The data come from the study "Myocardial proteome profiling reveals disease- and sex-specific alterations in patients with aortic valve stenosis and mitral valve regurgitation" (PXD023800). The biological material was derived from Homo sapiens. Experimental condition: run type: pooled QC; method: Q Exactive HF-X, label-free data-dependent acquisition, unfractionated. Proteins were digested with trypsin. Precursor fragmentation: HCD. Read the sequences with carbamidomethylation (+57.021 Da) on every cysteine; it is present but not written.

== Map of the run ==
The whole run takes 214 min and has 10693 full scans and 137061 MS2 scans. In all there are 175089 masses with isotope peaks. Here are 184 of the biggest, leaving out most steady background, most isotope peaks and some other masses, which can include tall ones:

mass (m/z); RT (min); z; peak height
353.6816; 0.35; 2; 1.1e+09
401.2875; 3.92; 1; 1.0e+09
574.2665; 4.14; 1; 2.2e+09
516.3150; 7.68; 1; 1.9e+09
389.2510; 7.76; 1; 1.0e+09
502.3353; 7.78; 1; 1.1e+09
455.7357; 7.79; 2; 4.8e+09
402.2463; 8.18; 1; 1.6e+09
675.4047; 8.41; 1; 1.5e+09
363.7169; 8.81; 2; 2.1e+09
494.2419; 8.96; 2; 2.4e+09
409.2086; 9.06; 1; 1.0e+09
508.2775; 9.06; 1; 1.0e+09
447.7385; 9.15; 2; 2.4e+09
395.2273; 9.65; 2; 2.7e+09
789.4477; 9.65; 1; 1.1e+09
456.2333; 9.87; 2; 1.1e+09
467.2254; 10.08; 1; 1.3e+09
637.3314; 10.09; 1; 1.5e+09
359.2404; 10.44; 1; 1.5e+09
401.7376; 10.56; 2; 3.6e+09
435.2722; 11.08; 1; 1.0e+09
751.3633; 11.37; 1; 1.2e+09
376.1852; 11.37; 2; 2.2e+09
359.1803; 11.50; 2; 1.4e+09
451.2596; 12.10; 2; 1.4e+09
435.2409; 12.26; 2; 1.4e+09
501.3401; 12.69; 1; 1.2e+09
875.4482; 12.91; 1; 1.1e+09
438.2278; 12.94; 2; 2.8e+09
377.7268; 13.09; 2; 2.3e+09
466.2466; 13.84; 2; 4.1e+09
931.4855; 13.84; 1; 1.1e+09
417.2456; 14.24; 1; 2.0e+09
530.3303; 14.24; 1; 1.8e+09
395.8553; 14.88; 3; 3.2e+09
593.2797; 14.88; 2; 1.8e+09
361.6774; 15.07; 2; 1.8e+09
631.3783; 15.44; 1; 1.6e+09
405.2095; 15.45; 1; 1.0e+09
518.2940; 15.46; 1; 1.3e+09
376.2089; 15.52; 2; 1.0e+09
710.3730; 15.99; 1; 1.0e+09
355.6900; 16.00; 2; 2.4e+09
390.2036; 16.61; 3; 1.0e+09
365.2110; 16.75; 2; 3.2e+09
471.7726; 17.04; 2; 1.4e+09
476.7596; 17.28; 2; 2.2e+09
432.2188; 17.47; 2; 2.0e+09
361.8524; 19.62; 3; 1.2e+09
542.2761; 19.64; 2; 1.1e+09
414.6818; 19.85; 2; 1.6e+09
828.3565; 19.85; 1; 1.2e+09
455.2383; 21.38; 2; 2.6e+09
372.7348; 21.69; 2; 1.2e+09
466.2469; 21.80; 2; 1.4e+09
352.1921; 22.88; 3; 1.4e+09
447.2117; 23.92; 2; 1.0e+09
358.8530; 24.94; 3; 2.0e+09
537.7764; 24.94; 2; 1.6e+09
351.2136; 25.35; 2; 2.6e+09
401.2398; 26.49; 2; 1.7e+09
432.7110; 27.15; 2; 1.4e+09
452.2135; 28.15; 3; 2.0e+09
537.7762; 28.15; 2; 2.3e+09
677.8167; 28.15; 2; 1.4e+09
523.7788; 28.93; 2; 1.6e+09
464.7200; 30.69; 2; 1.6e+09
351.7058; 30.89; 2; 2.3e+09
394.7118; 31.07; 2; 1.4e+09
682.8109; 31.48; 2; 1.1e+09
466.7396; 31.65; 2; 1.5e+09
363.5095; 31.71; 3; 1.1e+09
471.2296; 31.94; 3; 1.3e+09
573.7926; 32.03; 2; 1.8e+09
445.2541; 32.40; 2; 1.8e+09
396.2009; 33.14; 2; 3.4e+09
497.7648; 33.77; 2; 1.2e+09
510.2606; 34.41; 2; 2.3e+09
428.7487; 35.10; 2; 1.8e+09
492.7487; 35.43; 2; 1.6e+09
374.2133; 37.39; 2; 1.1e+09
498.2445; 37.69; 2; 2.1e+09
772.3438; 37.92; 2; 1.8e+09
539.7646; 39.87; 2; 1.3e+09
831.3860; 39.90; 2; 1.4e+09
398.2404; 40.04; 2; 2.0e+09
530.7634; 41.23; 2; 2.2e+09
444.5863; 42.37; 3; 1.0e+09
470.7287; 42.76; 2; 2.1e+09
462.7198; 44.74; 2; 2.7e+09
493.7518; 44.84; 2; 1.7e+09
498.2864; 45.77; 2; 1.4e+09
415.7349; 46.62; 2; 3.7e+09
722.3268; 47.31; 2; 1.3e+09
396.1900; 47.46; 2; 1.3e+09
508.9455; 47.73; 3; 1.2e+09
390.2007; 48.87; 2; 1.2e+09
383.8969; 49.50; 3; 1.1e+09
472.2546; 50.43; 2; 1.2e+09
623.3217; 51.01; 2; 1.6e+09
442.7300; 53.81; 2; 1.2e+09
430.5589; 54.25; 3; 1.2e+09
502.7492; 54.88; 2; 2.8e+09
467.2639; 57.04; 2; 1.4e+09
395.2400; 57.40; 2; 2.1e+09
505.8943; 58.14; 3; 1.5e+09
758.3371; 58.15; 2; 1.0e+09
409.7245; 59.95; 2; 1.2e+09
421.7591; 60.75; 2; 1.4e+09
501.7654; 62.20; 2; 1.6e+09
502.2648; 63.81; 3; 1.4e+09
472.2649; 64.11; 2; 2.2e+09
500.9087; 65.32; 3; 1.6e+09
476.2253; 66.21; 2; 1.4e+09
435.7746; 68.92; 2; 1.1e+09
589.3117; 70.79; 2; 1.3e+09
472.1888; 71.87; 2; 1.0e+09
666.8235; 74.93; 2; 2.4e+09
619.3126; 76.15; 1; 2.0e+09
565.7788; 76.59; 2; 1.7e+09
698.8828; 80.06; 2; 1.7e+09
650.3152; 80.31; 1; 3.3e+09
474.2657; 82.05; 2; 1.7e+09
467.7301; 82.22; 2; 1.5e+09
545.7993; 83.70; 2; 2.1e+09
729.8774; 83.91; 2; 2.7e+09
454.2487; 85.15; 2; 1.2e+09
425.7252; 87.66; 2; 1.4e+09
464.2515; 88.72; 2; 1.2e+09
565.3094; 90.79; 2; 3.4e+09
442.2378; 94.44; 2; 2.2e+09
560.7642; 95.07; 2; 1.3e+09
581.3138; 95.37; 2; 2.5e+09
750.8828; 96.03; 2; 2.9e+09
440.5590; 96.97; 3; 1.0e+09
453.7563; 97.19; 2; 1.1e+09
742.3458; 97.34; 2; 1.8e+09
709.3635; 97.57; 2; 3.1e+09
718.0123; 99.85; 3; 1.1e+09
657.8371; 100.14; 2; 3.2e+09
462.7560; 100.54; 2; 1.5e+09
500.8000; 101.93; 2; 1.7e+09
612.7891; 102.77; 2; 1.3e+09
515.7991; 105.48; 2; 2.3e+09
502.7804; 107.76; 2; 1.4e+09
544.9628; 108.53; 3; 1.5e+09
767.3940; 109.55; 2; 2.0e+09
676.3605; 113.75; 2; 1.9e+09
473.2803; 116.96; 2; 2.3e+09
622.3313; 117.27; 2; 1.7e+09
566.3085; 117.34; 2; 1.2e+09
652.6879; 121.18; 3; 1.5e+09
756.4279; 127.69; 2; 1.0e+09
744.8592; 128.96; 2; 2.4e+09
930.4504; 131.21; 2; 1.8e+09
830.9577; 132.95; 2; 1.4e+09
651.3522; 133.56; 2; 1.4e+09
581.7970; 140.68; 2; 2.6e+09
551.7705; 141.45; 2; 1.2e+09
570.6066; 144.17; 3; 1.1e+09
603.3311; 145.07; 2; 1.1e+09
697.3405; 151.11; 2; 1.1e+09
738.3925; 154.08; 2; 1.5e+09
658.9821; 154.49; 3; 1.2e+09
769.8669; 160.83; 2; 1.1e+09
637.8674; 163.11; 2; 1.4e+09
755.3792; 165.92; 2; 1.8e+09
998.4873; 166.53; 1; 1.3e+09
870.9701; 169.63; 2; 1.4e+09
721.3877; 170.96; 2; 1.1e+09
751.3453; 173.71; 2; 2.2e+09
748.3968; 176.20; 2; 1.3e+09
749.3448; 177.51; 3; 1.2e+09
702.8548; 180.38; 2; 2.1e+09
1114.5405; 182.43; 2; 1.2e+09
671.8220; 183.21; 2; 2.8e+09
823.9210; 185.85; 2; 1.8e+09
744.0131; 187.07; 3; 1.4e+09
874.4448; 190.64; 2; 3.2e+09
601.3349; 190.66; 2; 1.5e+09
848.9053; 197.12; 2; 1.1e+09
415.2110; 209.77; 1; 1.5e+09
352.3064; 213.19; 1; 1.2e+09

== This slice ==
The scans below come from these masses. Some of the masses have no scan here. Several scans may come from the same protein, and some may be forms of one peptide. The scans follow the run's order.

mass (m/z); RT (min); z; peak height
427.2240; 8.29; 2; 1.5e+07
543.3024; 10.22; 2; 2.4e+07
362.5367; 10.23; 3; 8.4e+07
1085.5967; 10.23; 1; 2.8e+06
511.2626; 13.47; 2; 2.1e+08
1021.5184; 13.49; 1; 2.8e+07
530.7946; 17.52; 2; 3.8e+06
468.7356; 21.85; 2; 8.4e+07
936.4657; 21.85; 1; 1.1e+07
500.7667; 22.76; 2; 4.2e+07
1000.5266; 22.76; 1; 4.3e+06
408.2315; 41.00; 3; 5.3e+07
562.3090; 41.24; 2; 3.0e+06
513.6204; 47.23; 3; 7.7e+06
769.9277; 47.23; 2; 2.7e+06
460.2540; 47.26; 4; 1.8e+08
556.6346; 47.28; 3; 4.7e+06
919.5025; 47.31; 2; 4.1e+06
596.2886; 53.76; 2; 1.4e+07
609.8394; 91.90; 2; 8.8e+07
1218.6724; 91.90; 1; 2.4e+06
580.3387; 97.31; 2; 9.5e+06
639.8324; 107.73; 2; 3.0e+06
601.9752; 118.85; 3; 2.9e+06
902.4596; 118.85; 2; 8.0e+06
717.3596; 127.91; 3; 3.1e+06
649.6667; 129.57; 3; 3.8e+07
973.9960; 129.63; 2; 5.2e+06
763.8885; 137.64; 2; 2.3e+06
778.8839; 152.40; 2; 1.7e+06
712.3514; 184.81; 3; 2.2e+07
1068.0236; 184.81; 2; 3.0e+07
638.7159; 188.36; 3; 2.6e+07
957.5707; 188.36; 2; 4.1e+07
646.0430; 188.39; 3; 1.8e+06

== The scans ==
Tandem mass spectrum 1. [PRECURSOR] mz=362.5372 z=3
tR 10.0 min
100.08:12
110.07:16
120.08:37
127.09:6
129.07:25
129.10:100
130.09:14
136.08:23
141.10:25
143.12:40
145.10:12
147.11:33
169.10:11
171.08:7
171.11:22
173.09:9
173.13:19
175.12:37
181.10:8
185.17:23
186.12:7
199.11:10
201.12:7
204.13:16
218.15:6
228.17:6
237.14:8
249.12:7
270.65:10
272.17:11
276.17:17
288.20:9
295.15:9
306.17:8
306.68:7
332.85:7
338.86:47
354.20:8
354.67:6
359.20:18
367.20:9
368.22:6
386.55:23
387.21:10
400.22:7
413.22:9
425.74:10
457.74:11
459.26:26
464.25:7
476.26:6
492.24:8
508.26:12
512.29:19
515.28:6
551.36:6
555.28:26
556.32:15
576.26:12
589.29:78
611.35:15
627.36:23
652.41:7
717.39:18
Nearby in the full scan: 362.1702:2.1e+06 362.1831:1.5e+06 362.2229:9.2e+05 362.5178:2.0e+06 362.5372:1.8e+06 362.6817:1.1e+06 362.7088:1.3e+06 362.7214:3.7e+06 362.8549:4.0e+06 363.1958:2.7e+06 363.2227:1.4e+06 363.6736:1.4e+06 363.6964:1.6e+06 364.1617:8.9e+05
Possible identities: {"APTVKPSETR": "secure"}
From: Titin (TTN, Q8WZ42)
Fragment ions:
- 589.29: y5
- 338.86: y9+++
- 175.12: y1
- 459.26: y8++
- 141.10: a2
- 359.20: y6++
- 717.39: y6
- 276.17: y2
- 169.10: b2
- 295.15: y5++
- 492.24: y4

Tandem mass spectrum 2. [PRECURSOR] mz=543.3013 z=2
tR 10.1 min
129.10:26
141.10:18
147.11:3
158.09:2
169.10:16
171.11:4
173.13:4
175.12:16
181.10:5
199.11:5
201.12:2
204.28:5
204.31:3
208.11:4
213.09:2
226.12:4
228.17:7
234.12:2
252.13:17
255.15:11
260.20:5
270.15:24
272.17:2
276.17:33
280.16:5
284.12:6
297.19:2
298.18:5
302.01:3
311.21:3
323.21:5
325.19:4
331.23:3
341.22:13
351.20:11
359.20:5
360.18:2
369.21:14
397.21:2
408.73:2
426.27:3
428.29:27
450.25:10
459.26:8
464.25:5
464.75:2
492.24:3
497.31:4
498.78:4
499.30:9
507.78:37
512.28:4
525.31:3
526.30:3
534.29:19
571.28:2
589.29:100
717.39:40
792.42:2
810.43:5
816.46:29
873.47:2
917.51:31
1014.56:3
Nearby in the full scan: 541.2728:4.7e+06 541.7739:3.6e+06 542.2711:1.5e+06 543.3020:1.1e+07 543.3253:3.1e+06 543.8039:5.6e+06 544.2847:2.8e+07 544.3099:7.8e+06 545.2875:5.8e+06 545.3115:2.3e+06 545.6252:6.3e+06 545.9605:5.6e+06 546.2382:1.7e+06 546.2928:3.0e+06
The same neutral mass as scan 1, in a different charge state and at about the same time. Recurring here: scan 1's b2, y1, y2, y4, y5, y6, y6++ and y8++.
Possible identities: {"APTVKPSETR": "secure"}
From: Titin (TTN, Q8WZ42)
Fragment ions:
- 589.29: y5
- 717.39: y6
- 507.78: y9++
- 276.17: y2
- 917.51: y8
- 816.46: y7
- 270.15: b3
- 534.29: parent-H2O++
- 141.10: a2
- 252.13: b3-H2O
- 169.10: b2
- 175.12: y1
- 369.21: b4
- 341.22: a4
- 351.20: b4-H2O
- 450.25: y8-H2O++
- 459.26: y8++
- 228.17: int VK
- 298.18: int PTV
- 359.20: y6++
- 280.16: int PTV-H2O
- 199.11: int PT
- 810.43: b8
- 181.10: int PT-H2O
- 498.78: y9-H2O++
- 173.13: int TV-CO
- 171.11: int PT-CO
- 497.31: b5
- 426.27: int PTVK
- 1014.56: y9
- 492.24: y4
- 201.12: int TV
- 397.21: b8-NH3++
- 792.42: b8-H2O
- 158.09: y1-NH3
- 571.28: y5-H2O
- 408.73: y7++

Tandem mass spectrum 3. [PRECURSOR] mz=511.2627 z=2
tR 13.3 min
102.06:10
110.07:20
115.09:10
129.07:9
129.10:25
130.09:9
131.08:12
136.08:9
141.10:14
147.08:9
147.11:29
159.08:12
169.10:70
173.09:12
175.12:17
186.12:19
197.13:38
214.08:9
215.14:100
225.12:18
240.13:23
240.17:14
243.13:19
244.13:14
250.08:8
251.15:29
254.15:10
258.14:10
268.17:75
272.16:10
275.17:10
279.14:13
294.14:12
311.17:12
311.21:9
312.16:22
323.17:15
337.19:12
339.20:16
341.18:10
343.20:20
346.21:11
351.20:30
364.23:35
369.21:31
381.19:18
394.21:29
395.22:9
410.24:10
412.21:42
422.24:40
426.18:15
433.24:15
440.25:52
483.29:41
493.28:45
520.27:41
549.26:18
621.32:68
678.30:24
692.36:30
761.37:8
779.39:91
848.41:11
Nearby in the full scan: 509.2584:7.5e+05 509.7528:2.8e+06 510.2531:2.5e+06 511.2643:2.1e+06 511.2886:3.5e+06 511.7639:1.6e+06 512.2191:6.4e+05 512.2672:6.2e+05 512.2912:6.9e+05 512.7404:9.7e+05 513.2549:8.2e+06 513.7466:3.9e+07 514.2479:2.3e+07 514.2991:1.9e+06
Possible identities: {"ELSATSSAQK": "secure"}
From: Titin (TTN, Q8WZ42)
Fragment ions:
- 215.14: a2
- 779.39: y8
- 621.32: y6
- 520.27: y5
- 692.36: y7
- 147.11: y1
- 129.10: y1-H2O
- 312.16: b3-H2O
- 243.13: b2
- 225.12: b2-H2O
- 381.19: y8-H2O++
- 433.24: y4
- 311.17: y6++
- 346.21: y3
- 102.06: a1
- 275.17: y2
- 258.14: y2-NH3
- 130.09: y1-NH3

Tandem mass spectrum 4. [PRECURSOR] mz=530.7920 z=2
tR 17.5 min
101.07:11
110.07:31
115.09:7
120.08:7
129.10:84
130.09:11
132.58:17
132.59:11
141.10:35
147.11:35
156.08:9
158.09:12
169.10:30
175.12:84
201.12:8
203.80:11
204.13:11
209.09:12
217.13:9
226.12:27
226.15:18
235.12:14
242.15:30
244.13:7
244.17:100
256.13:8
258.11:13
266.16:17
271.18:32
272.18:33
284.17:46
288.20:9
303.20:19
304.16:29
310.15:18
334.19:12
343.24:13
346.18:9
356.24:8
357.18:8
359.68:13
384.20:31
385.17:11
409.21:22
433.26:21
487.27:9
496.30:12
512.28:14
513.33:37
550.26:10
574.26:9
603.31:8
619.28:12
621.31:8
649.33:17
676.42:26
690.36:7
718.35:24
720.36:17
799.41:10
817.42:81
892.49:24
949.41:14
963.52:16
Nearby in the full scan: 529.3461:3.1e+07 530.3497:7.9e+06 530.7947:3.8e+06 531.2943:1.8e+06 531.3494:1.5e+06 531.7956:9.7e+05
Possible identities: {"PASEPHVVPK": "secure"}
From: Titin (TTN, Q8WZ42)
Fragment ions:
- 244.17: y2
- 129.10: y1-H2O
- 817.42: b8
- 141.10: a2
- 147.11: y1
- 110.07: immonium H
- 169.10: b2
- 676.42: y6
- 892.49: y8
- 718.35: b7
- 409.21: b8++
- 433.26: int PHVV
- 310.15: b6++
- 226.15: y2-H2O
- 963.52: y9
- 343.24: y3
- 359.68: b7++
- 619.28: b6
- 334.19: int PHV
- 130.09: y1-NH3
- 385.17: b4
- 799.41: b8-H2O
- 256.13: b3
- 357.18: a4

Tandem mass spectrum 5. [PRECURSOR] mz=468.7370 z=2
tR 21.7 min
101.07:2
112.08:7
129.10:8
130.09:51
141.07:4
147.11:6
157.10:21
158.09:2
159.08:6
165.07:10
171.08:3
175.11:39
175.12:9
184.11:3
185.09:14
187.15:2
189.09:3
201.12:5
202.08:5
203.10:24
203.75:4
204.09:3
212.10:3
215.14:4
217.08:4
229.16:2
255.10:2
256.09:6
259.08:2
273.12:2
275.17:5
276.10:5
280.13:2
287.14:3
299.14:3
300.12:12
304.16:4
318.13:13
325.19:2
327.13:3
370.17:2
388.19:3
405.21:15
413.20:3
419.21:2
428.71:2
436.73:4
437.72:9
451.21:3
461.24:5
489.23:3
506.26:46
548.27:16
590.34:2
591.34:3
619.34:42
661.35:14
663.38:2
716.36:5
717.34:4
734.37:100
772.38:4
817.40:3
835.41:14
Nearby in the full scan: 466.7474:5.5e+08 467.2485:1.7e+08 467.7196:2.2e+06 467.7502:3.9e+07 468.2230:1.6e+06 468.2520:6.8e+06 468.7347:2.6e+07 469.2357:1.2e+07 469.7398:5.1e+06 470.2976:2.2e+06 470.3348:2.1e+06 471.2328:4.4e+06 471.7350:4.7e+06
Possible identities: {"TTDLTTER": "secure"}
From: Titin (TTN, Q8WZ42)
Fragment ions:
- 734.37: y6
- 506.26: y4
- 619.34: y5
- 175.11: a2
- 203.10: b2
- 405.21: y3
- 185.09: b2-H2O
- 835.41: y7
- 318.13: b3
- 300.12: b3-H2O
- 175.12: y1
- 716.36: y6-H2O
- 717.34: y6-NH3
- 217.08: int TD
- 304.16: y2
- 215.14: int LT
- 817.40: y7-H2O
- 388.19: y3-NH3
- 287.14: y2-NH3
- 489.23: y4-NH3
- 189.09: int TD-CO
- 413.20: b4-H2O
- 187.15: int LT-CO
- 158.09: y1-NH3

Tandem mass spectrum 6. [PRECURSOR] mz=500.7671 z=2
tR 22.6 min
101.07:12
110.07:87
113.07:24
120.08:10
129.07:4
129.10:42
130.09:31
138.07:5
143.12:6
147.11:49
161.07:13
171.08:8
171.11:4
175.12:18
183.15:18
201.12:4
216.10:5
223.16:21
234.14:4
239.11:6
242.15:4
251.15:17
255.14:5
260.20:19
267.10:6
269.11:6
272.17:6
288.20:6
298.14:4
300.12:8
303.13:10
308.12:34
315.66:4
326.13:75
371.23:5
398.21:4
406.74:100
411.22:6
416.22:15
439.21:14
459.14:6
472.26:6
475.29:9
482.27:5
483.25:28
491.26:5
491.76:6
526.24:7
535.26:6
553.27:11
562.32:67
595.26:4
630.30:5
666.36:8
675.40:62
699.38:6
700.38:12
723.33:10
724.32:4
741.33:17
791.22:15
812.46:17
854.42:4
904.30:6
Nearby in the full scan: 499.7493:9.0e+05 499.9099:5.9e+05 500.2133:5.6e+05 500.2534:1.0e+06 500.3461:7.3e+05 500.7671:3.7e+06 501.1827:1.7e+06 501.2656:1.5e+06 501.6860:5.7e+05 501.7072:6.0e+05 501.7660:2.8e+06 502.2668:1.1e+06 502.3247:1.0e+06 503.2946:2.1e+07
Possible identities: {"GMHISSQIK": "secure"}
From: Titin (TTN, Q8WZ42)
Fragment ions:
- 406.74: y7++
- 110.07: immonium H
- 326.13: b3
- 562.32: y5
- 675.40: y6
- 147.11: y1
- 129.10: y1-H2O
- 308.12: b3-H2O
- 130.09: y1-NH3
- 223.16: int HI-CO
- 260.20: y2
- 251.15: int HI
- 812.46: y7
- 741.33: b7
- 416.22: int ISSQ
- 439.21: b4
- 161.07: a2
- 101.07: immonium Q
- 303.13: int SSQ
- 723.33: b7-H2O
- 475.29: y4
- 526.24: b5
- 411.22: a4
- 472.26: y8++
- 491.76: parent-H2O++
- 269.11: int MH
- 216.10: int SQ
- 595.26: b6-H2O
- 854.42: b8
- 242.15: int QI
- 201.12: int IS
- 298.14: a3

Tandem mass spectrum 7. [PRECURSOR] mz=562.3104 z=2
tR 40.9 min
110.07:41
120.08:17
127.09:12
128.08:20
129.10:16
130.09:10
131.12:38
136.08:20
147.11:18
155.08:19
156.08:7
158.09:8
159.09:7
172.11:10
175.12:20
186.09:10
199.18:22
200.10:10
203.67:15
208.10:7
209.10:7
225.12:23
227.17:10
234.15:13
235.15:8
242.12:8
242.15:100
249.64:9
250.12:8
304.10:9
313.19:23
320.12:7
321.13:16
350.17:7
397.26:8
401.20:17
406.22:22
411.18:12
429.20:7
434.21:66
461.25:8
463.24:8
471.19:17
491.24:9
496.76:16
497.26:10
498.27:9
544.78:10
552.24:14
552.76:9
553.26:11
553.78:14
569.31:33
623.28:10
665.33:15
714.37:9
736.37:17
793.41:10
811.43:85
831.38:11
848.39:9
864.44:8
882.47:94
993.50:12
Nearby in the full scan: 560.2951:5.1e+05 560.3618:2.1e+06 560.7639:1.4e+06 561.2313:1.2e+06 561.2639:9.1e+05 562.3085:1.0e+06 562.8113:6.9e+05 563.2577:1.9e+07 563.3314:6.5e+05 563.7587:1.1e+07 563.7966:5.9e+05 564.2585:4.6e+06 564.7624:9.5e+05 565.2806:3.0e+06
Possible identities: {"IQAPSETHIK": "secure"}
From: Titin (TTN, Q8WZ42)
Fragment ions:
- 242.15: b2
- 882.47: y8
- 811.43: y7
- 110.07: immonium H
- 225.12: b2-NH3
- 313.19: b3
- 406.22: y7++
- 147.11: y1
- 129.10: y1-H2O
- 496.76: y9-H2O++
- 552.24: int PSETH
- 993.50: y9-NH3
- 497.26: y9-NH3++
- 200.10: int QA
- 793.41: y7-H2O
- 130.09: y1-NH3
- 172.11: int QA-CO
- 714.37: y6
- 397.26: y3

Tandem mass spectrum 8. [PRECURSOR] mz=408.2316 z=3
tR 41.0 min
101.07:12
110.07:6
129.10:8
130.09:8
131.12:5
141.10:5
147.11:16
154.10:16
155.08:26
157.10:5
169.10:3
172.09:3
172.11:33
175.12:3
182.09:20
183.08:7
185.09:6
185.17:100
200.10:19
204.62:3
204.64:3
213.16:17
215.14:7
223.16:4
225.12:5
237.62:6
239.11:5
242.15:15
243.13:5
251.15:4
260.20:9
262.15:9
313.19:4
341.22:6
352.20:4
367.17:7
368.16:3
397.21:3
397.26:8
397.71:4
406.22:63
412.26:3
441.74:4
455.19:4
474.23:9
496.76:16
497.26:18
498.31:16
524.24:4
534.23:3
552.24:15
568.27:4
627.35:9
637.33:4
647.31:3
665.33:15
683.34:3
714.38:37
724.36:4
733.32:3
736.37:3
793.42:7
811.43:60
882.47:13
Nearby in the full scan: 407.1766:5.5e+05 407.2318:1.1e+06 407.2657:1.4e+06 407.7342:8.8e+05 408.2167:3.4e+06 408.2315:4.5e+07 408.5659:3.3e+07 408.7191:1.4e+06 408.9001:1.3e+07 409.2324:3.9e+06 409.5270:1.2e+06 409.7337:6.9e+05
Relative to scan 7, this peptide measures about 99.07 Da heavier. Recurring here: that scan's y1, y6, y7, y7++ and y8. Shifted by that mass: that scan's b2 to 341.22 (b3 here), b3 to 412.26 (b4 here).
Possible identities: {"VIQAPSETHIK": "secure"}
From: Titin (TTN, Q8WZ42)
Fragment ions:
- 185.17: a2
- 406.22: y7++
- 811.43: y7
- 714.38: y6
- 172.11: int QA-CO
- 200.10: int QA
- 497.26: y9-NH3++
- 213.16: b2
- 147.11: y1
- 498.31: y4
- 496.76: y9-H2O++
- 242.15: int IQ
- 665.33: int PSETHI
- 552.24: int PSETH
- 882.47: y8
- 101.07: immonium Q
- 260.20: y2
- 627.35: y5
- 130.09: y1-NH3
- 129.10: y1-H2O
- 793.42: y7-H2O
- 185.09: int PS
- 110.07: immonium H
- 341.22: b3
- 141.10: int AP-CO
- 157.10: int PS-CO
- 239.11: int TH
- 251.15: int HI
- 455.19: int SETH
- 352.20: int THI
- 441.74: y8++
- 313.19: int IQA
- 223.16: int HI-CO
- 169.10: int AP
- 368.16: int ETH
- 412.26: b4

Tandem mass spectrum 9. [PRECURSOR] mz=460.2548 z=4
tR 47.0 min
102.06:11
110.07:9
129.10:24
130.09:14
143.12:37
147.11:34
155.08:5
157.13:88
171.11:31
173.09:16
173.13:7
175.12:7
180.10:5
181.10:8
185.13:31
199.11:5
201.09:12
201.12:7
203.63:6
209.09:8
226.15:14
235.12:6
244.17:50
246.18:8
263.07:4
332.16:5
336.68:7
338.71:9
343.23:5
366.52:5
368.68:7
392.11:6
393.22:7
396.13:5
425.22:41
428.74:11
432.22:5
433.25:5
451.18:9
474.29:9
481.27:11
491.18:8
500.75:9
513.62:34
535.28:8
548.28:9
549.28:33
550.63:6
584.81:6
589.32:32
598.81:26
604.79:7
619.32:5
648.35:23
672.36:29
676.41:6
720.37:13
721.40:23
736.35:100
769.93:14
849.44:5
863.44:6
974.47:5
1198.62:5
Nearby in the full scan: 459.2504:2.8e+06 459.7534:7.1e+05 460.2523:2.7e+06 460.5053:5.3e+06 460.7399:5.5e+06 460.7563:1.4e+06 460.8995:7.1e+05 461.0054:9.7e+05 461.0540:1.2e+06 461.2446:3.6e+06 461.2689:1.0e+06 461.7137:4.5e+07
Against scan 4, this peptide measures about 777.42 Da heavier. Recurring here: scan 4's y1, y2, y3 and y6.
Possible identities: {"VAEPPQRPASEPHVVPK": "probable"}
From: Titin (TTN, Q8WZ42)
Fragment ions:
- 244.17: y2
- 143.12: a2
- 513.62: y14+++
- 147.11: y1
- 171.11: b2
- 129.10: y1-H2O
- 721.40: y13++
- 769.93: y14++
- 130.09: y1-NH3
- 226.15: y2-H2O
- 102.06: immonium E
- 481.27: y13+++
- 338.71: y6++
- 110.07: immonium H
- 676.41: y6
- 343.23: y3
Likely interfering peptide: ALM(+15.99)DEVVK [z=2] - b2 185.13, y2 246.18, b3 332.16, y4 474.29, y5 589.32, y6 736.35, y7 849.44

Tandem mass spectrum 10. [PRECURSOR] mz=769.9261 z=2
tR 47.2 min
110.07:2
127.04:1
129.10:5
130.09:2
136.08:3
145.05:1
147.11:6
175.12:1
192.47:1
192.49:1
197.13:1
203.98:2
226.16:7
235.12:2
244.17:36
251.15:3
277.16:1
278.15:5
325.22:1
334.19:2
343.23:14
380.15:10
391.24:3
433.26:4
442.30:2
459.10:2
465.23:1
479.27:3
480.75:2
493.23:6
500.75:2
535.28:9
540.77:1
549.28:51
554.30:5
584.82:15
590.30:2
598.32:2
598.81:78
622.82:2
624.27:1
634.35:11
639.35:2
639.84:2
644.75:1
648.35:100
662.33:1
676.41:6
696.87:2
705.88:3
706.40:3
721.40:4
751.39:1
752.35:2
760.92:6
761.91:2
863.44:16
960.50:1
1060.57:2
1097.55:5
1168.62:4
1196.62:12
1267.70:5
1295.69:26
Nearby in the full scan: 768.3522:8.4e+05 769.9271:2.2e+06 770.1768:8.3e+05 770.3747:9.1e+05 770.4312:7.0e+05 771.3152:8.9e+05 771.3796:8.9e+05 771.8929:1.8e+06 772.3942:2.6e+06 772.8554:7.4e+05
Relative to scan 9, this peptide measures about 299.15 Da lighter. The two peak together, so the shorter may have broken off the longer in the ion source. The peaks in common include scan 9's y1, y2, y3, y6 and y13++.
Possible identities: {"PPQRPASEPHVVPK": "secure"}
From: Titin (TTN, Q8WZ42)
Fragment ions:
- 648.35: b12++
- 598.81: b11++
- 549.28: b10++
- 244.17: y2
- 1295.69: b12
- 863.44: b8
- 343.23: y3
- 1196.62: b11
- 226.16: y2-H2O
- 760.92: parent-H2O++
- 676.41: y6
- 147.11: y1
- 129.10: y1-H2O
- 1267.70: a12
- 1097.55: b10
- 433.26: int PHVV
- 721.40: y13++
- 479.27: b4
- 639.35: b12-H2O++
- 639.84: b12-NH3++
- 590.30: b11-NH3++
- 442.30: y4
- 334.19: int PHV
- 696.87: b13++
- 480.75: b9++
- 1060.57: y10
- 235.12: int PH
- 130.09: y1-NH3
- 110.07: immonium H
- 960.50: b9
- 540.77: b10-NH3++
- 325.22: y3-H2O
- 197.13: int VP

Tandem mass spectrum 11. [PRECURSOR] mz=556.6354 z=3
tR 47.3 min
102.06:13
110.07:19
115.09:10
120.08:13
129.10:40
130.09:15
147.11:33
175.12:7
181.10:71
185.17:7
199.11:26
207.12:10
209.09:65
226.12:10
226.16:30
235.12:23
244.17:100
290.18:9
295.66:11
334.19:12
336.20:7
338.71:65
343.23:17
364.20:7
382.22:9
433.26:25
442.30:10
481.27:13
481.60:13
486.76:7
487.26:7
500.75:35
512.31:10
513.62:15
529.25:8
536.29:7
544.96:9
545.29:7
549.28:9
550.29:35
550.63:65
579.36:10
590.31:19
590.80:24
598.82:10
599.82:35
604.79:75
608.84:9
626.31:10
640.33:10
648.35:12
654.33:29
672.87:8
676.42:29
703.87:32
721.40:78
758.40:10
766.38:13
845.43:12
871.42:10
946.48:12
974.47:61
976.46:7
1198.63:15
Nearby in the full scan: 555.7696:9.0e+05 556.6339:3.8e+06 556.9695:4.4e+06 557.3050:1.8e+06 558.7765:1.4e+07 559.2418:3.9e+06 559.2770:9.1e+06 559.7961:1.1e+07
Relative to scan 10, this peptide measures about 129.05 Da heavier. The peaks in common include that scan's y1, y2, y3, y4, y6 and y13++.
Possible identities: {"EPPQRPASEPHVVPK": "secure"}
From: Titin (TTN, Q8WZ42)
Fragment ions:
- 244.17: y2
- 721.40: y13++
- 604.79: b11-H2O++
- 338.71: y6++
- 550.63: parent-H2O+++
- 209.09: b2-H2O
- 974.47: b9-H2O
- 129.10: y1-H2O
- 147.11: y1
- 703.87: b13-H2O++
- 226.16: y2-H2O
- 676.42: y6
- 654.33: b12-H2O++
- 199.11: a2
- 433.26: int PHVV
- 235.12: int PH
- 110.07: immonium H
- 590.31: b5-H2O
- 343.23: y3
- 513.62: y14+++
- 130.09: y1-NH3
- 481.60: y13+++ M+1
- 481.27: y13+++
- 102.06: a1
- 845.43: b8-H2O
- 334.19: int PHV
- 295.66: b5-H2O++
- 442.30: y4
- 579.36: y5
- 207.12: int PH-CO
- 758.40: b7-H2O
- 226.12: int PQ
- 382.22: int PQR
- 608.84: y11++
- 290.18: y5++
- 672.87: y12++
- 336.20: int HVV

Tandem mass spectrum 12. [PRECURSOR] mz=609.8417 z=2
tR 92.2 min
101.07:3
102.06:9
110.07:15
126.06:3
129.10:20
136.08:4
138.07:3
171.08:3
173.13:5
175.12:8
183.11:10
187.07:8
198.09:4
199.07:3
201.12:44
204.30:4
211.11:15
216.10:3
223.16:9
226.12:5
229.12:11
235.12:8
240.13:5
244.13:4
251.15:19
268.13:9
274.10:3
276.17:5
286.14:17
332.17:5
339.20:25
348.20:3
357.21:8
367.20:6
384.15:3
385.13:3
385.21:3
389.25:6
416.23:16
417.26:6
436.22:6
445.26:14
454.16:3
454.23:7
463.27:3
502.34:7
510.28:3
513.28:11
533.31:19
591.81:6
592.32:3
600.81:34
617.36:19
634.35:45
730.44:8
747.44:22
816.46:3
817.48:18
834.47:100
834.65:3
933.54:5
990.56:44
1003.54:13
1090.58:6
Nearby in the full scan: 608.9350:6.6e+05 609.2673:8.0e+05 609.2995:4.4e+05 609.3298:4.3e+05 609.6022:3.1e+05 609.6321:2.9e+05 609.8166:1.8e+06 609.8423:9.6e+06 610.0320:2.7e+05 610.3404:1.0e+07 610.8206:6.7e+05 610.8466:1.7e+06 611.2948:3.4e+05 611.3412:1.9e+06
Possible identities: {"EVGVSITGTTVR": "secure"}
From: Titin (TTN, Q8WZ42)
Fragment ions:
- 834.47: y8
- 634.35: y6
- 201.12: a2
- 990.56: y10
- 747.44: y7
- 533.31: y5
- 286.14: b3
- 211.11: b2-H2O
- 229.12: b2
- 268.13: b3-H2O
- 102.06: a1
- 175.12: y1
- 357.21: a4
- 454.23: b5-H2O
- 367.20: b4-H2O
- 933.54: y9
- 226.12: int GVS-H2O
- 244.13: int GVS
- 816.46: y8-H2O
- 385.21: b4

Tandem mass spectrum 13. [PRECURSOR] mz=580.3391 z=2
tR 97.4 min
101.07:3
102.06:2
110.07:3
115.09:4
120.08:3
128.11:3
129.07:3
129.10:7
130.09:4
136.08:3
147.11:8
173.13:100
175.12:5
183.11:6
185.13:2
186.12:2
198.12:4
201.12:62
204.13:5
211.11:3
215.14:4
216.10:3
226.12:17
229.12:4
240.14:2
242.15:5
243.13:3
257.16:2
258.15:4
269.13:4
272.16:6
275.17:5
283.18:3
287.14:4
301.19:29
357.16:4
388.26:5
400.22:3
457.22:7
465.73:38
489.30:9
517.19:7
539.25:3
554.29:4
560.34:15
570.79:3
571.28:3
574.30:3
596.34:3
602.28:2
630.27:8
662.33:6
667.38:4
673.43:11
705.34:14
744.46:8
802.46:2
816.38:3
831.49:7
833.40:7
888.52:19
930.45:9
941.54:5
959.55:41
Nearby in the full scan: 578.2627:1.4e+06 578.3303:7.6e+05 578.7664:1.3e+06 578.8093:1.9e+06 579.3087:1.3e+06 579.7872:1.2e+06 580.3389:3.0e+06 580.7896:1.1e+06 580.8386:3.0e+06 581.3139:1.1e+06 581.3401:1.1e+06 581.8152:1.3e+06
Possible identities: {"SIAGSAIATLQK": "secure"}
From: Titin (TTN, Q8WZ42)
Fragment ions:
- 173.13: a2
- 201.12: b2
- 959.55: y10
- 888.52: y9
- 560.34: y5
- 673.43: y6
- 489.30: y4
- 744.46: y7
- 147.11: y1
- 129.10: y1-H2O
- 831.49: y8
- 183.11: b2-H2O
- 272.16: b3
- 388.26: y3
- 275.17: y2
- 941.54: y10-H2O
- 242.15: int LQ
- 258.15: y2-NH3
- 130.09: y1-NH3
- 287.14: int AGSA
- 215.14: int TL
- 101.07: immonium Q
- 216.10: int AGS
- 129.07: int AG
- 185.13: int IA
- 257.16: y2-H2O

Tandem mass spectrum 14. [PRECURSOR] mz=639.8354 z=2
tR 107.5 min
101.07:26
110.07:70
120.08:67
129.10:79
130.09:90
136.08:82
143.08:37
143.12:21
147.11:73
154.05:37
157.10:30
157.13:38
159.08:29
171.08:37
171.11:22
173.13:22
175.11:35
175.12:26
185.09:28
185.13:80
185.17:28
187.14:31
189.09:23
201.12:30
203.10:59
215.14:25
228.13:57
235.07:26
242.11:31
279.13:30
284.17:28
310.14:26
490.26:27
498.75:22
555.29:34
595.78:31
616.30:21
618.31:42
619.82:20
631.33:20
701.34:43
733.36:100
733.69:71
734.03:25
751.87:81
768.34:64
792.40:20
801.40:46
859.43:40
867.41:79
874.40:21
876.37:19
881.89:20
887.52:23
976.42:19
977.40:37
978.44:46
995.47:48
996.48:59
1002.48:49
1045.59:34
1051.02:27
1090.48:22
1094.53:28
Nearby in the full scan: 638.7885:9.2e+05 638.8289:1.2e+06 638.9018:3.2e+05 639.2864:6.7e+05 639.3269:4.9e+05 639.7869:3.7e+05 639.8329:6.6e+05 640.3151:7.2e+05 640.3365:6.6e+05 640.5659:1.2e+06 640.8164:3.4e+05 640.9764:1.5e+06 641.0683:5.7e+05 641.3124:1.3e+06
Possible identities: {"LAVQVSEEFEK": "secure"}
From: Titin (TTN, Q8WZ42)
Fragment ions:
- 130.09: y1-NH3
- 185.13: b2
- 867.41: y7
- 129.10: y1-H2O
- 147.11: y1
- 120.08: immonium F
- 768.34: y6
- 995.47: y8
- 978.44: y8-NH3
- 157.13: a2
- 1094.53: y9
- 101.07: immonium Q

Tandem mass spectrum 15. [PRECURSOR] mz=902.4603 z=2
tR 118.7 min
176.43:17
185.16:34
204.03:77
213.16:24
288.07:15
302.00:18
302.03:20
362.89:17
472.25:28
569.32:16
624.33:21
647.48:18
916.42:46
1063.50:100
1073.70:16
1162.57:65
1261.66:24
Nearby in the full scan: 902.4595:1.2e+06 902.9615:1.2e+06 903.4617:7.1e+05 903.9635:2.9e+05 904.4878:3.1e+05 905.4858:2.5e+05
Possible identities: {"LVEGGSVVFGCQVGGNPK": "probable"}
From: Titin (TTN, Q8WZ42)
Fragment ions:
- 1063.50: y10
- 1162.57: y11
- 916.42: y9
- 185.16: a2
- 472.25: y5
- 213.16: b2
- 1261.66: y12
- 624.33: b7-H2O

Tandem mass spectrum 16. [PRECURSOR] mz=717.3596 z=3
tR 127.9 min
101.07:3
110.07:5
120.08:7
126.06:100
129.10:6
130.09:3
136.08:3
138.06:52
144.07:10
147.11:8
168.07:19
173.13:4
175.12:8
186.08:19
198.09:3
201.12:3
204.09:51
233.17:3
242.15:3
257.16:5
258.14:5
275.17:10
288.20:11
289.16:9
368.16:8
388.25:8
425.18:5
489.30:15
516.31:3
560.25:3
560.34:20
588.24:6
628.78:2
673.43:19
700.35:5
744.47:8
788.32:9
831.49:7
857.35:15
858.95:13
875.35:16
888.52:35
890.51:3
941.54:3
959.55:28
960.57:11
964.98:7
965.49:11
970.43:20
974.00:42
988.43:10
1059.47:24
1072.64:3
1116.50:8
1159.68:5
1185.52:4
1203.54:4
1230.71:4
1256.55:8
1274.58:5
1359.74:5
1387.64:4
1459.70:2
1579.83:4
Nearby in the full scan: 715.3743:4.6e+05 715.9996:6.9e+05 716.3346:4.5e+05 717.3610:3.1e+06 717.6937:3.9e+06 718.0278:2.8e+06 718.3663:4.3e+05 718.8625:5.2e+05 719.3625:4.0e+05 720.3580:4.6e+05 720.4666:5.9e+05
Possible identities: {"TEHGYEASIAGSAIATLQK plus O-linked sugar of composition HexNAc1 (+203.079 Da), site not determined": "probable"}
From: Titin (TTN, Q8WZ42)
Fragment ions:
- 138.06: oxonium HexNAc fragment
- 204.09: oxonium HexNAc
- 974.00: Y0++
- 888.52: y9
- 959.55: y10
- 1059.47: b10
- 560.34: y5
- 970.43: b9-H2O
- 673.43: y6
- 168.07: oxonium HexNAc-2H2O
- 186.08: oxonium HexNAc-H2O
- 875.35: b8
- 857.35: b8-H2O
- 489.30: y4
- 858.95: y17++
- 144.07: oxonium HexNAc fragment
- 275.17: y2
- 988.43: b9
- 788.32: b7
- 147.11: y1
- 744.47: y7
- 368.16: b3
- 388.25: y3
- 1116.50: b11
- 1256.55: b13-H2O
- 831.49: y8
- 129.10: y1-H2O
- 588.24: b5
- 110.07: immonium H
- 258.14: y2-NH3
- 425.18: b4
- 1274.58: b13
- 1159.68: y12
- 257.16: y2-H2O
- 1359.74: y14
- 1203.54: b12
- 1579.83: y16
- 1185.52: b12-H2O
- 1230.71: y13
- 1387.64: b14
- 173.13: int SI-CO
- 130.09: y1-NH3
- 242.15: int LQ
- 136.08: immonium Y
- 1072.64: y11
- 201.12: int SI
- 941.54: y10-H2O
- 101.07: immonium Q
- 560.25: a5
- 628.78: b13-H2O++

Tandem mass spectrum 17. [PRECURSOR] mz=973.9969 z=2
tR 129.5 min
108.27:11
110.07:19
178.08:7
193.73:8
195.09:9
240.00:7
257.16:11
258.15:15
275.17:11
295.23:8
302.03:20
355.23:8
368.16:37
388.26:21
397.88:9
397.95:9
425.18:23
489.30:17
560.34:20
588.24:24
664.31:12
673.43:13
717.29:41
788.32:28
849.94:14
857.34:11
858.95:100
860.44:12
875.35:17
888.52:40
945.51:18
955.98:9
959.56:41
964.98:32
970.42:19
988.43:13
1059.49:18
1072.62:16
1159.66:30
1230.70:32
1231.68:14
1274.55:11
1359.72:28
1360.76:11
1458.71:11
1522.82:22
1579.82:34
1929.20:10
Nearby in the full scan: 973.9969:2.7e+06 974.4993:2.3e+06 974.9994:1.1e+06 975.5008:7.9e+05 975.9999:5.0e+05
Relative to scan 13, the neutral mass is about 787.32 Da heavier. The peaks in common include that scan's y2, y3, y4, y5, y6, y9 and y10. Moved by the same mass: scan 13's b2 to 988.43 (b9 here), b3 to 1059.49 (b10 here).
Possible identities: {"TEHGYEASIAGSAIATLQK": "secure"}
From: Titin (TTN, Q8WZ42)
Fragment ions:
- 858.95: y17++
- 717.29: b6
- 959.56: y10
- 888.52: y9
- 368.16: b3
- 1579.82: y16
- 964.98: parent-H2O++
- 1230.70: y13
- 1159.66: y12
- 1359.72: y14
- 788.32: b7
- 588.24: b5
- 425.18: b4
- 1522.82: y15
- 388.26: y3
- 560.34: y5
- 970.42: b9-H2O
- 110.07: immonium H
- 1059.49: b10
- 489.30: y4
- 875.35: b8
- 1072.62: y11
- 258.15: y2-NH3
- 849.94: y17-H2O++
- 988.43: b9
- 673.43: y6
- 1458.71: b15
- 1274.55: b13
- 275.17: y2
- 257.16: y2-H2O
- 857.34: b8-H2O

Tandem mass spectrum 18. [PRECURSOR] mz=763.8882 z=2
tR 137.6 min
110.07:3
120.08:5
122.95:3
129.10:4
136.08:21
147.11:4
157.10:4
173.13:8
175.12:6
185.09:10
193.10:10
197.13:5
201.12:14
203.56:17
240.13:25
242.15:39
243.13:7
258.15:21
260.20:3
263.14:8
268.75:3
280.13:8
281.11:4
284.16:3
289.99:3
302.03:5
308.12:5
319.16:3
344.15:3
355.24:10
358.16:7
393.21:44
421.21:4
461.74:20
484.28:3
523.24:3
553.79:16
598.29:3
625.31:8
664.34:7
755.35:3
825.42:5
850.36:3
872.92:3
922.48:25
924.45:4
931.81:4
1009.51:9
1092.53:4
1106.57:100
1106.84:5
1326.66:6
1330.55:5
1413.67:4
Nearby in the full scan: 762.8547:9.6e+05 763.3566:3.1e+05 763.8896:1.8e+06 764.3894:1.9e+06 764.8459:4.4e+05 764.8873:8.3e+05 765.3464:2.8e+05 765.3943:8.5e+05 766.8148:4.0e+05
Possible identities: {"ISGYPSPTVTWYR": "secure"}
From: Titin (TTN, Q8WZ42)
Fragment ions:
- 1106.57: y9
- 393.21: a4
- 240.13: b3-H2O
- 922.48: y7
- 136.08: immonium Y
- 258.15: b3
- 461.74: y7++
- 553.79: y9++
- 201.12: b2
- 185.09: int PS
- 1009.51: y8
- 625.31: y4
- 173.13: a2
- 175.12: y1
- 1326.66: y11
- 308.12: int SGY
- 825.42: y6
- 157.10: int PS-CO
- 421.21: b4
- 1413.67: y12

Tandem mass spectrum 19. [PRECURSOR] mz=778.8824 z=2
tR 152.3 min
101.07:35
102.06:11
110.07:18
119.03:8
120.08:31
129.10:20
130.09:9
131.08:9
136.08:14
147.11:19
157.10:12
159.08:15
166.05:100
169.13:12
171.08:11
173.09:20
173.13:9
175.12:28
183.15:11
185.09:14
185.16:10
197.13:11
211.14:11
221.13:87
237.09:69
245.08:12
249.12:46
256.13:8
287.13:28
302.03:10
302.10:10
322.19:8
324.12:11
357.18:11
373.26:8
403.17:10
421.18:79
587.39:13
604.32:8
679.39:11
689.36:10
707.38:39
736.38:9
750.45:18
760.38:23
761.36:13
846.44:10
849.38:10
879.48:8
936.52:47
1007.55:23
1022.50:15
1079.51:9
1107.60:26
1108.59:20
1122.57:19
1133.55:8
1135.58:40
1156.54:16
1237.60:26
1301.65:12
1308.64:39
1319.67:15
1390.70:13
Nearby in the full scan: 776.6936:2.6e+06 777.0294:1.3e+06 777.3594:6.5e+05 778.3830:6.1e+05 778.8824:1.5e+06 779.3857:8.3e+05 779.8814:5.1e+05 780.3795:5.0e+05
Possible identities: {"TFADDAGEYTIVVR": "secure"}
From: Titin (TTN, Q8WZ42)
Fragment ions:
- 221.13: a2
- 936.52: y8
- 249.12: b2
- 1308.64: y12
- 120.08: immonium F
- 175.12: y1
- 1237.60: y11
- 1007.55: y9
- 1122.57: y10
- 750.45: y6
- 136.08: immonium Y
- 587.39: y5
- 102.06: immonium E
- 302.10: int ADD
- 373.26: y3
- 879.48: y7

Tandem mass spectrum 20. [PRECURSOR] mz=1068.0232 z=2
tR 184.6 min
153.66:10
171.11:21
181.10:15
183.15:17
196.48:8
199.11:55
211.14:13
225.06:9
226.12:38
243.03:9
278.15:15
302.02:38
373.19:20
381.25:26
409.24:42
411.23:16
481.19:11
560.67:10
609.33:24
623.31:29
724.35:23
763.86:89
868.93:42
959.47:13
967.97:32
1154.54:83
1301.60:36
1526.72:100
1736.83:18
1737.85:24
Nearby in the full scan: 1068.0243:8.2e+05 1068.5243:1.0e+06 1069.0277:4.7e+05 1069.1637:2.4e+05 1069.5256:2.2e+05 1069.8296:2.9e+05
Possible identities: {"AEPTPLPQFPFADTPDTYK": "probable"}
From: Titin (TTN, Q8WZ42)
Fragment ions:
- 1526.72: y13
- 763.86: y13++
- 1154.54: y10
- 199.11: int PT
- 409.24: int PTPL
- 868.93: y15++
- 226.12: int PQ
- 1301.60: y11
- 967.97: y17++
- 623.31: y5
- 609.33: b6
- 724.35: y6
- 171.11: int PT-CO
- 373.19: int PQF
- 1736.83: y15
- 183.15: int PL-CO
- 411.23: y3
- 181.10: int PT-H2O
- 959.47: y17-NH3++
- 211.14: int PL

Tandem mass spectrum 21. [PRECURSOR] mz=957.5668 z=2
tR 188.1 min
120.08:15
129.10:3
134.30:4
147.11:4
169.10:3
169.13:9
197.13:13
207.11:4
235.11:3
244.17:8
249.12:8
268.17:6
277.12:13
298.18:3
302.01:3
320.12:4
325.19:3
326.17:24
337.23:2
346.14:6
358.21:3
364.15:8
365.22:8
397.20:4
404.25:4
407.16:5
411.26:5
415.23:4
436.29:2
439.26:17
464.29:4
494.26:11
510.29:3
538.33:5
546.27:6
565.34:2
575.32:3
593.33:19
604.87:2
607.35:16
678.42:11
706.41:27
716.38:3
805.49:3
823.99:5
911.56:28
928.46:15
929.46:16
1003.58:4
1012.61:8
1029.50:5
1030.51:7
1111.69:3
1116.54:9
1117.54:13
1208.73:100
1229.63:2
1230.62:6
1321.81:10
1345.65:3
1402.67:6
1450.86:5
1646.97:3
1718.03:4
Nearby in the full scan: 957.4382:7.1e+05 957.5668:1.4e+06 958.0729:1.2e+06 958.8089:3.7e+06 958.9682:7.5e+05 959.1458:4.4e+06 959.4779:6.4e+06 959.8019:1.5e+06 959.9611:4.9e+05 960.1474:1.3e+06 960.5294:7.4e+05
Possible identities: {"VPAPVEIPVTPPTLVSGLK": "secure"}
From: Titin (TTN, Q8WZ42)
Fragment ions:
- 1208.73: y12
- 911.56: y9
- 706.41: b7
- 326.17: int PVE
- 593.33: b6
- 439.26: int PVEI
- 607.35: int PAPVEI
- 197.13: b2
- 494.26: int PAPVE
- 678.42: a7
- 1321.81: y13
- 169.13: a2
- 1012.61: y10
- 365.22: b4
- 268.17: b3
- 1450.86: y14
- 411.26: int IPVT
- 823.99: y16++
- 464.29: b5
- 1003.58: b10
- 404.25: y4
- 147.11: y1
- 1718.03: y17
- 169.10: int PA
- 129.10: y1-H2O
- 1646.97: y16
- 575.32: b6-H2O
- 298.18: int PVT
- 436.29: a5
- 604.87: y12++
- 565.34: a6
- 337.23: a4

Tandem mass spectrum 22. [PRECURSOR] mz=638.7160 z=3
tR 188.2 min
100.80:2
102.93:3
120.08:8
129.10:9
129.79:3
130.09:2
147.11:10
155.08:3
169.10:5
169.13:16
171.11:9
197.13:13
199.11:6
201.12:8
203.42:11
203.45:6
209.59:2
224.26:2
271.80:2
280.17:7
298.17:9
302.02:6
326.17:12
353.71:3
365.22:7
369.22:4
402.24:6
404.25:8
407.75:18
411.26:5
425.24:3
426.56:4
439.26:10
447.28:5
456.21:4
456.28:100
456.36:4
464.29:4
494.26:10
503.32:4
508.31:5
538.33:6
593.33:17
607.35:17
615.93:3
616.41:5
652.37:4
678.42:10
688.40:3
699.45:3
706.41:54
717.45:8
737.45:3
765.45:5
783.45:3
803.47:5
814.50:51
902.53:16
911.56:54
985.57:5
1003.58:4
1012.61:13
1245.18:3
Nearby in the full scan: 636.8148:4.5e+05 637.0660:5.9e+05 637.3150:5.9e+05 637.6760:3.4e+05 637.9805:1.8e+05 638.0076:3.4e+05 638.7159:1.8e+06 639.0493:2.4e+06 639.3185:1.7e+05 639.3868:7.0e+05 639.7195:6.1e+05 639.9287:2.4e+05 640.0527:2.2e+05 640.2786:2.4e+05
Same neutral mass as scan 21, at another charge and at about the same time. Recurring here: that scan's b5, b6, b7, b10, y1, y4, y9 and y10.
Possible identities: {"VPAPVEIPVTPPTLVSGLK": "probable"}
From: Titin (TTN, Q8WZ42)
Fragment ions:
- 456.28: y9++
- 706.41: b7
- 911.56: y9
- 814.50: y8
- 407.75: y8++
- 607.35: int PAPVEI
- 593.33: b6
- 902.53: b9
- 169.13: a2
- 1012.61: y10
- 197.13: b2
- 326.17: int PVE
- 147.11: y1
- 494.26: int PAPVE
- 439.26: int PVEI
- 678.42: a7
- 171.11: int GL
- 298.17: int PVT
- 129.10: y1-H2O
- 201.12: int VT
- 404.25: y4
- 717.45: y7
- 280.17: int PVT-H2O
- 365.22: b4
- 199.11: int TP
- 616.41: y6
- 411.26: int IPVT
- 508.31: int PPTLV
- 803.47: b8
- 985.57: b10-H2O
- 169.10: int PA
- 447.28: y9-H2O++
- 503.32: y5
- 1003.58: b10
- 464.29: b5
- 688.40: b7-H2O
- 130.09: y1-NH3

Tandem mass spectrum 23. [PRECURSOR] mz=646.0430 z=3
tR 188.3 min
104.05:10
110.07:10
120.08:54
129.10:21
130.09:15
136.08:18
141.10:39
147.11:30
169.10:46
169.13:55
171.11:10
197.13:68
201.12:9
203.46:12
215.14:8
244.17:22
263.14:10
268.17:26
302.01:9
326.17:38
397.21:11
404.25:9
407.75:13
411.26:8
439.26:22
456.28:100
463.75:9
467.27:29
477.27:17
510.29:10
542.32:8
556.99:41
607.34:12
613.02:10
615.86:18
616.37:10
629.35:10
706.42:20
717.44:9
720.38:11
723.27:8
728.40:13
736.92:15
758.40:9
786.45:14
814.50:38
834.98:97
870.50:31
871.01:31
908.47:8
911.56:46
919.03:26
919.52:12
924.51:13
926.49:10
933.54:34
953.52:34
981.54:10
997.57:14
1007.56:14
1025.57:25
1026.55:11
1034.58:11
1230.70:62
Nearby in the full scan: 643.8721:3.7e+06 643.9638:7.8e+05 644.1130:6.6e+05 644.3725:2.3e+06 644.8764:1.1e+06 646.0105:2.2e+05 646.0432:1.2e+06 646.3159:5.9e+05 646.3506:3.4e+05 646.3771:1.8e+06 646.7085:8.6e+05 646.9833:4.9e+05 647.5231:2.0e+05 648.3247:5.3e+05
Possible identities: unidentified

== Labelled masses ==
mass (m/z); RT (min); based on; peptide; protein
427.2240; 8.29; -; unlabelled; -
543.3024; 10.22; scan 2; APTVKPSETR; TTN
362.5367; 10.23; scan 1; APTVKPSETR; TTN
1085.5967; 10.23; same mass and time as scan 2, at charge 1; APTVKPSETR; TTN
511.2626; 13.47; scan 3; ELSATSSAQK; TTN
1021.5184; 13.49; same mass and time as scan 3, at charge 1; ELSATSSAQK; TTN
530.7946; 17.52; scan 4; PASEPHVVPK; TTN
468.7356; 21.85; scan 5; TTDLTTER; TTN
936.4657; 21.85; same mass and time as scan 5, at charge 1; TTDLTTER; TTN
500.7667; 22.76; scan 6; GMHISSQIK; TTN
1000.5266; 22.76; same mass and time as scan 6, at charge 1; GMHISSQIK; TTN
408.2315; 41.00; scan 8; VIQAPSETHIK; TTN
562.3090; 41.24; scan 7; IQAPSETHIK; TTN
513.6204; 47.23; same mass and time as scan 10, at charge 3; PPQRPASEPHVVPK; TTN
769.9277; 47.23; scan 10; PPQRPASEPHVVPK; TTN
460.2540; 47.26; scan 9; VAEPPQRPASEPHVVPK; TTN
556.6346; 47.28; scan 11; EPPQRPASEPHVVPK; TTN
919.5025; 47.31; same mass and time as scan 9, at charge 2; VAEPPQRPASEPHVVPK; TTN
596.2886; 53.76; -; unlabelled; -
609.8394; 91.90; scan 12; EVGVSITGTTVR; TTN
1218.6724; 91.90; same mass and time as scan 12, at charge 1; EVGVSITGTTVR; TTN
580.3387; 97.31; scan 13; SIAGSAIATLQK; TTN
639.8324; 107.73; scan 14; LAVQVSEEFEK; TTN
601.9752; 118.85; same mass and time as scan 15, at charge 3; LVEGGSVVFGCQVGGNPK; TTN
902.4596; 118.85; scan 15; LVEGGSVVFGCQVGGNPK; TTN
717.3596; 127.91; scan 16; TEHGYEASIAGSAIATLQK, carrying O-linked sugar of composition HexNAc1 (+203.079 Da) at an undetermined site; TTN
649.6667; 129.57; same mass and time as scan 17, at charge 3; TEHGYEASIAGSAIATLQK; TTN
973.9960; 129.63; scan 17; TEHGYEASIAGSAIATLQK; TTN
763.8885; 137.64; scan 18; ISGYPSPTVTWYR; TTN
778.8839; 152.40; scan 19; TFADDAGEYTIVVR; TTN
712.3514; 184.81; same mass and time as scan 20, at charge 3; AEPTPLPQFPFADTPDTYK; TTN
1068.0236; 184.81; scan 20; AEPTPLPQFPFADTPDTYK; TTN
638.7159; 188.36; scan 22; VPAPVEIPVTPPTLVSGLK; TTN
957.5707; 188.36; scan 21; VPAPVEIPVTPPTLVSGLK; TTN
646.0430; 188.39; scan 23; unlabelled; -

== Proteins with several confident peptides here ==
- Scans 1, 2, 3, 4, 5, 6, 7, 8, 9, 10, 11, 12, 13, 14, 15, 16, 17, 18, 19, 20, 21 and 22: 19 peptides of Titin (TTN, Q8WZ42). These scans cover residues 746-762, 768-778, 784-792, 794-801, 826-854, 861-870, 873-891, 901-912, 932-950, 966-978, 1030-1040, 1093-1110 and 1146-1159 of its 34350 residues.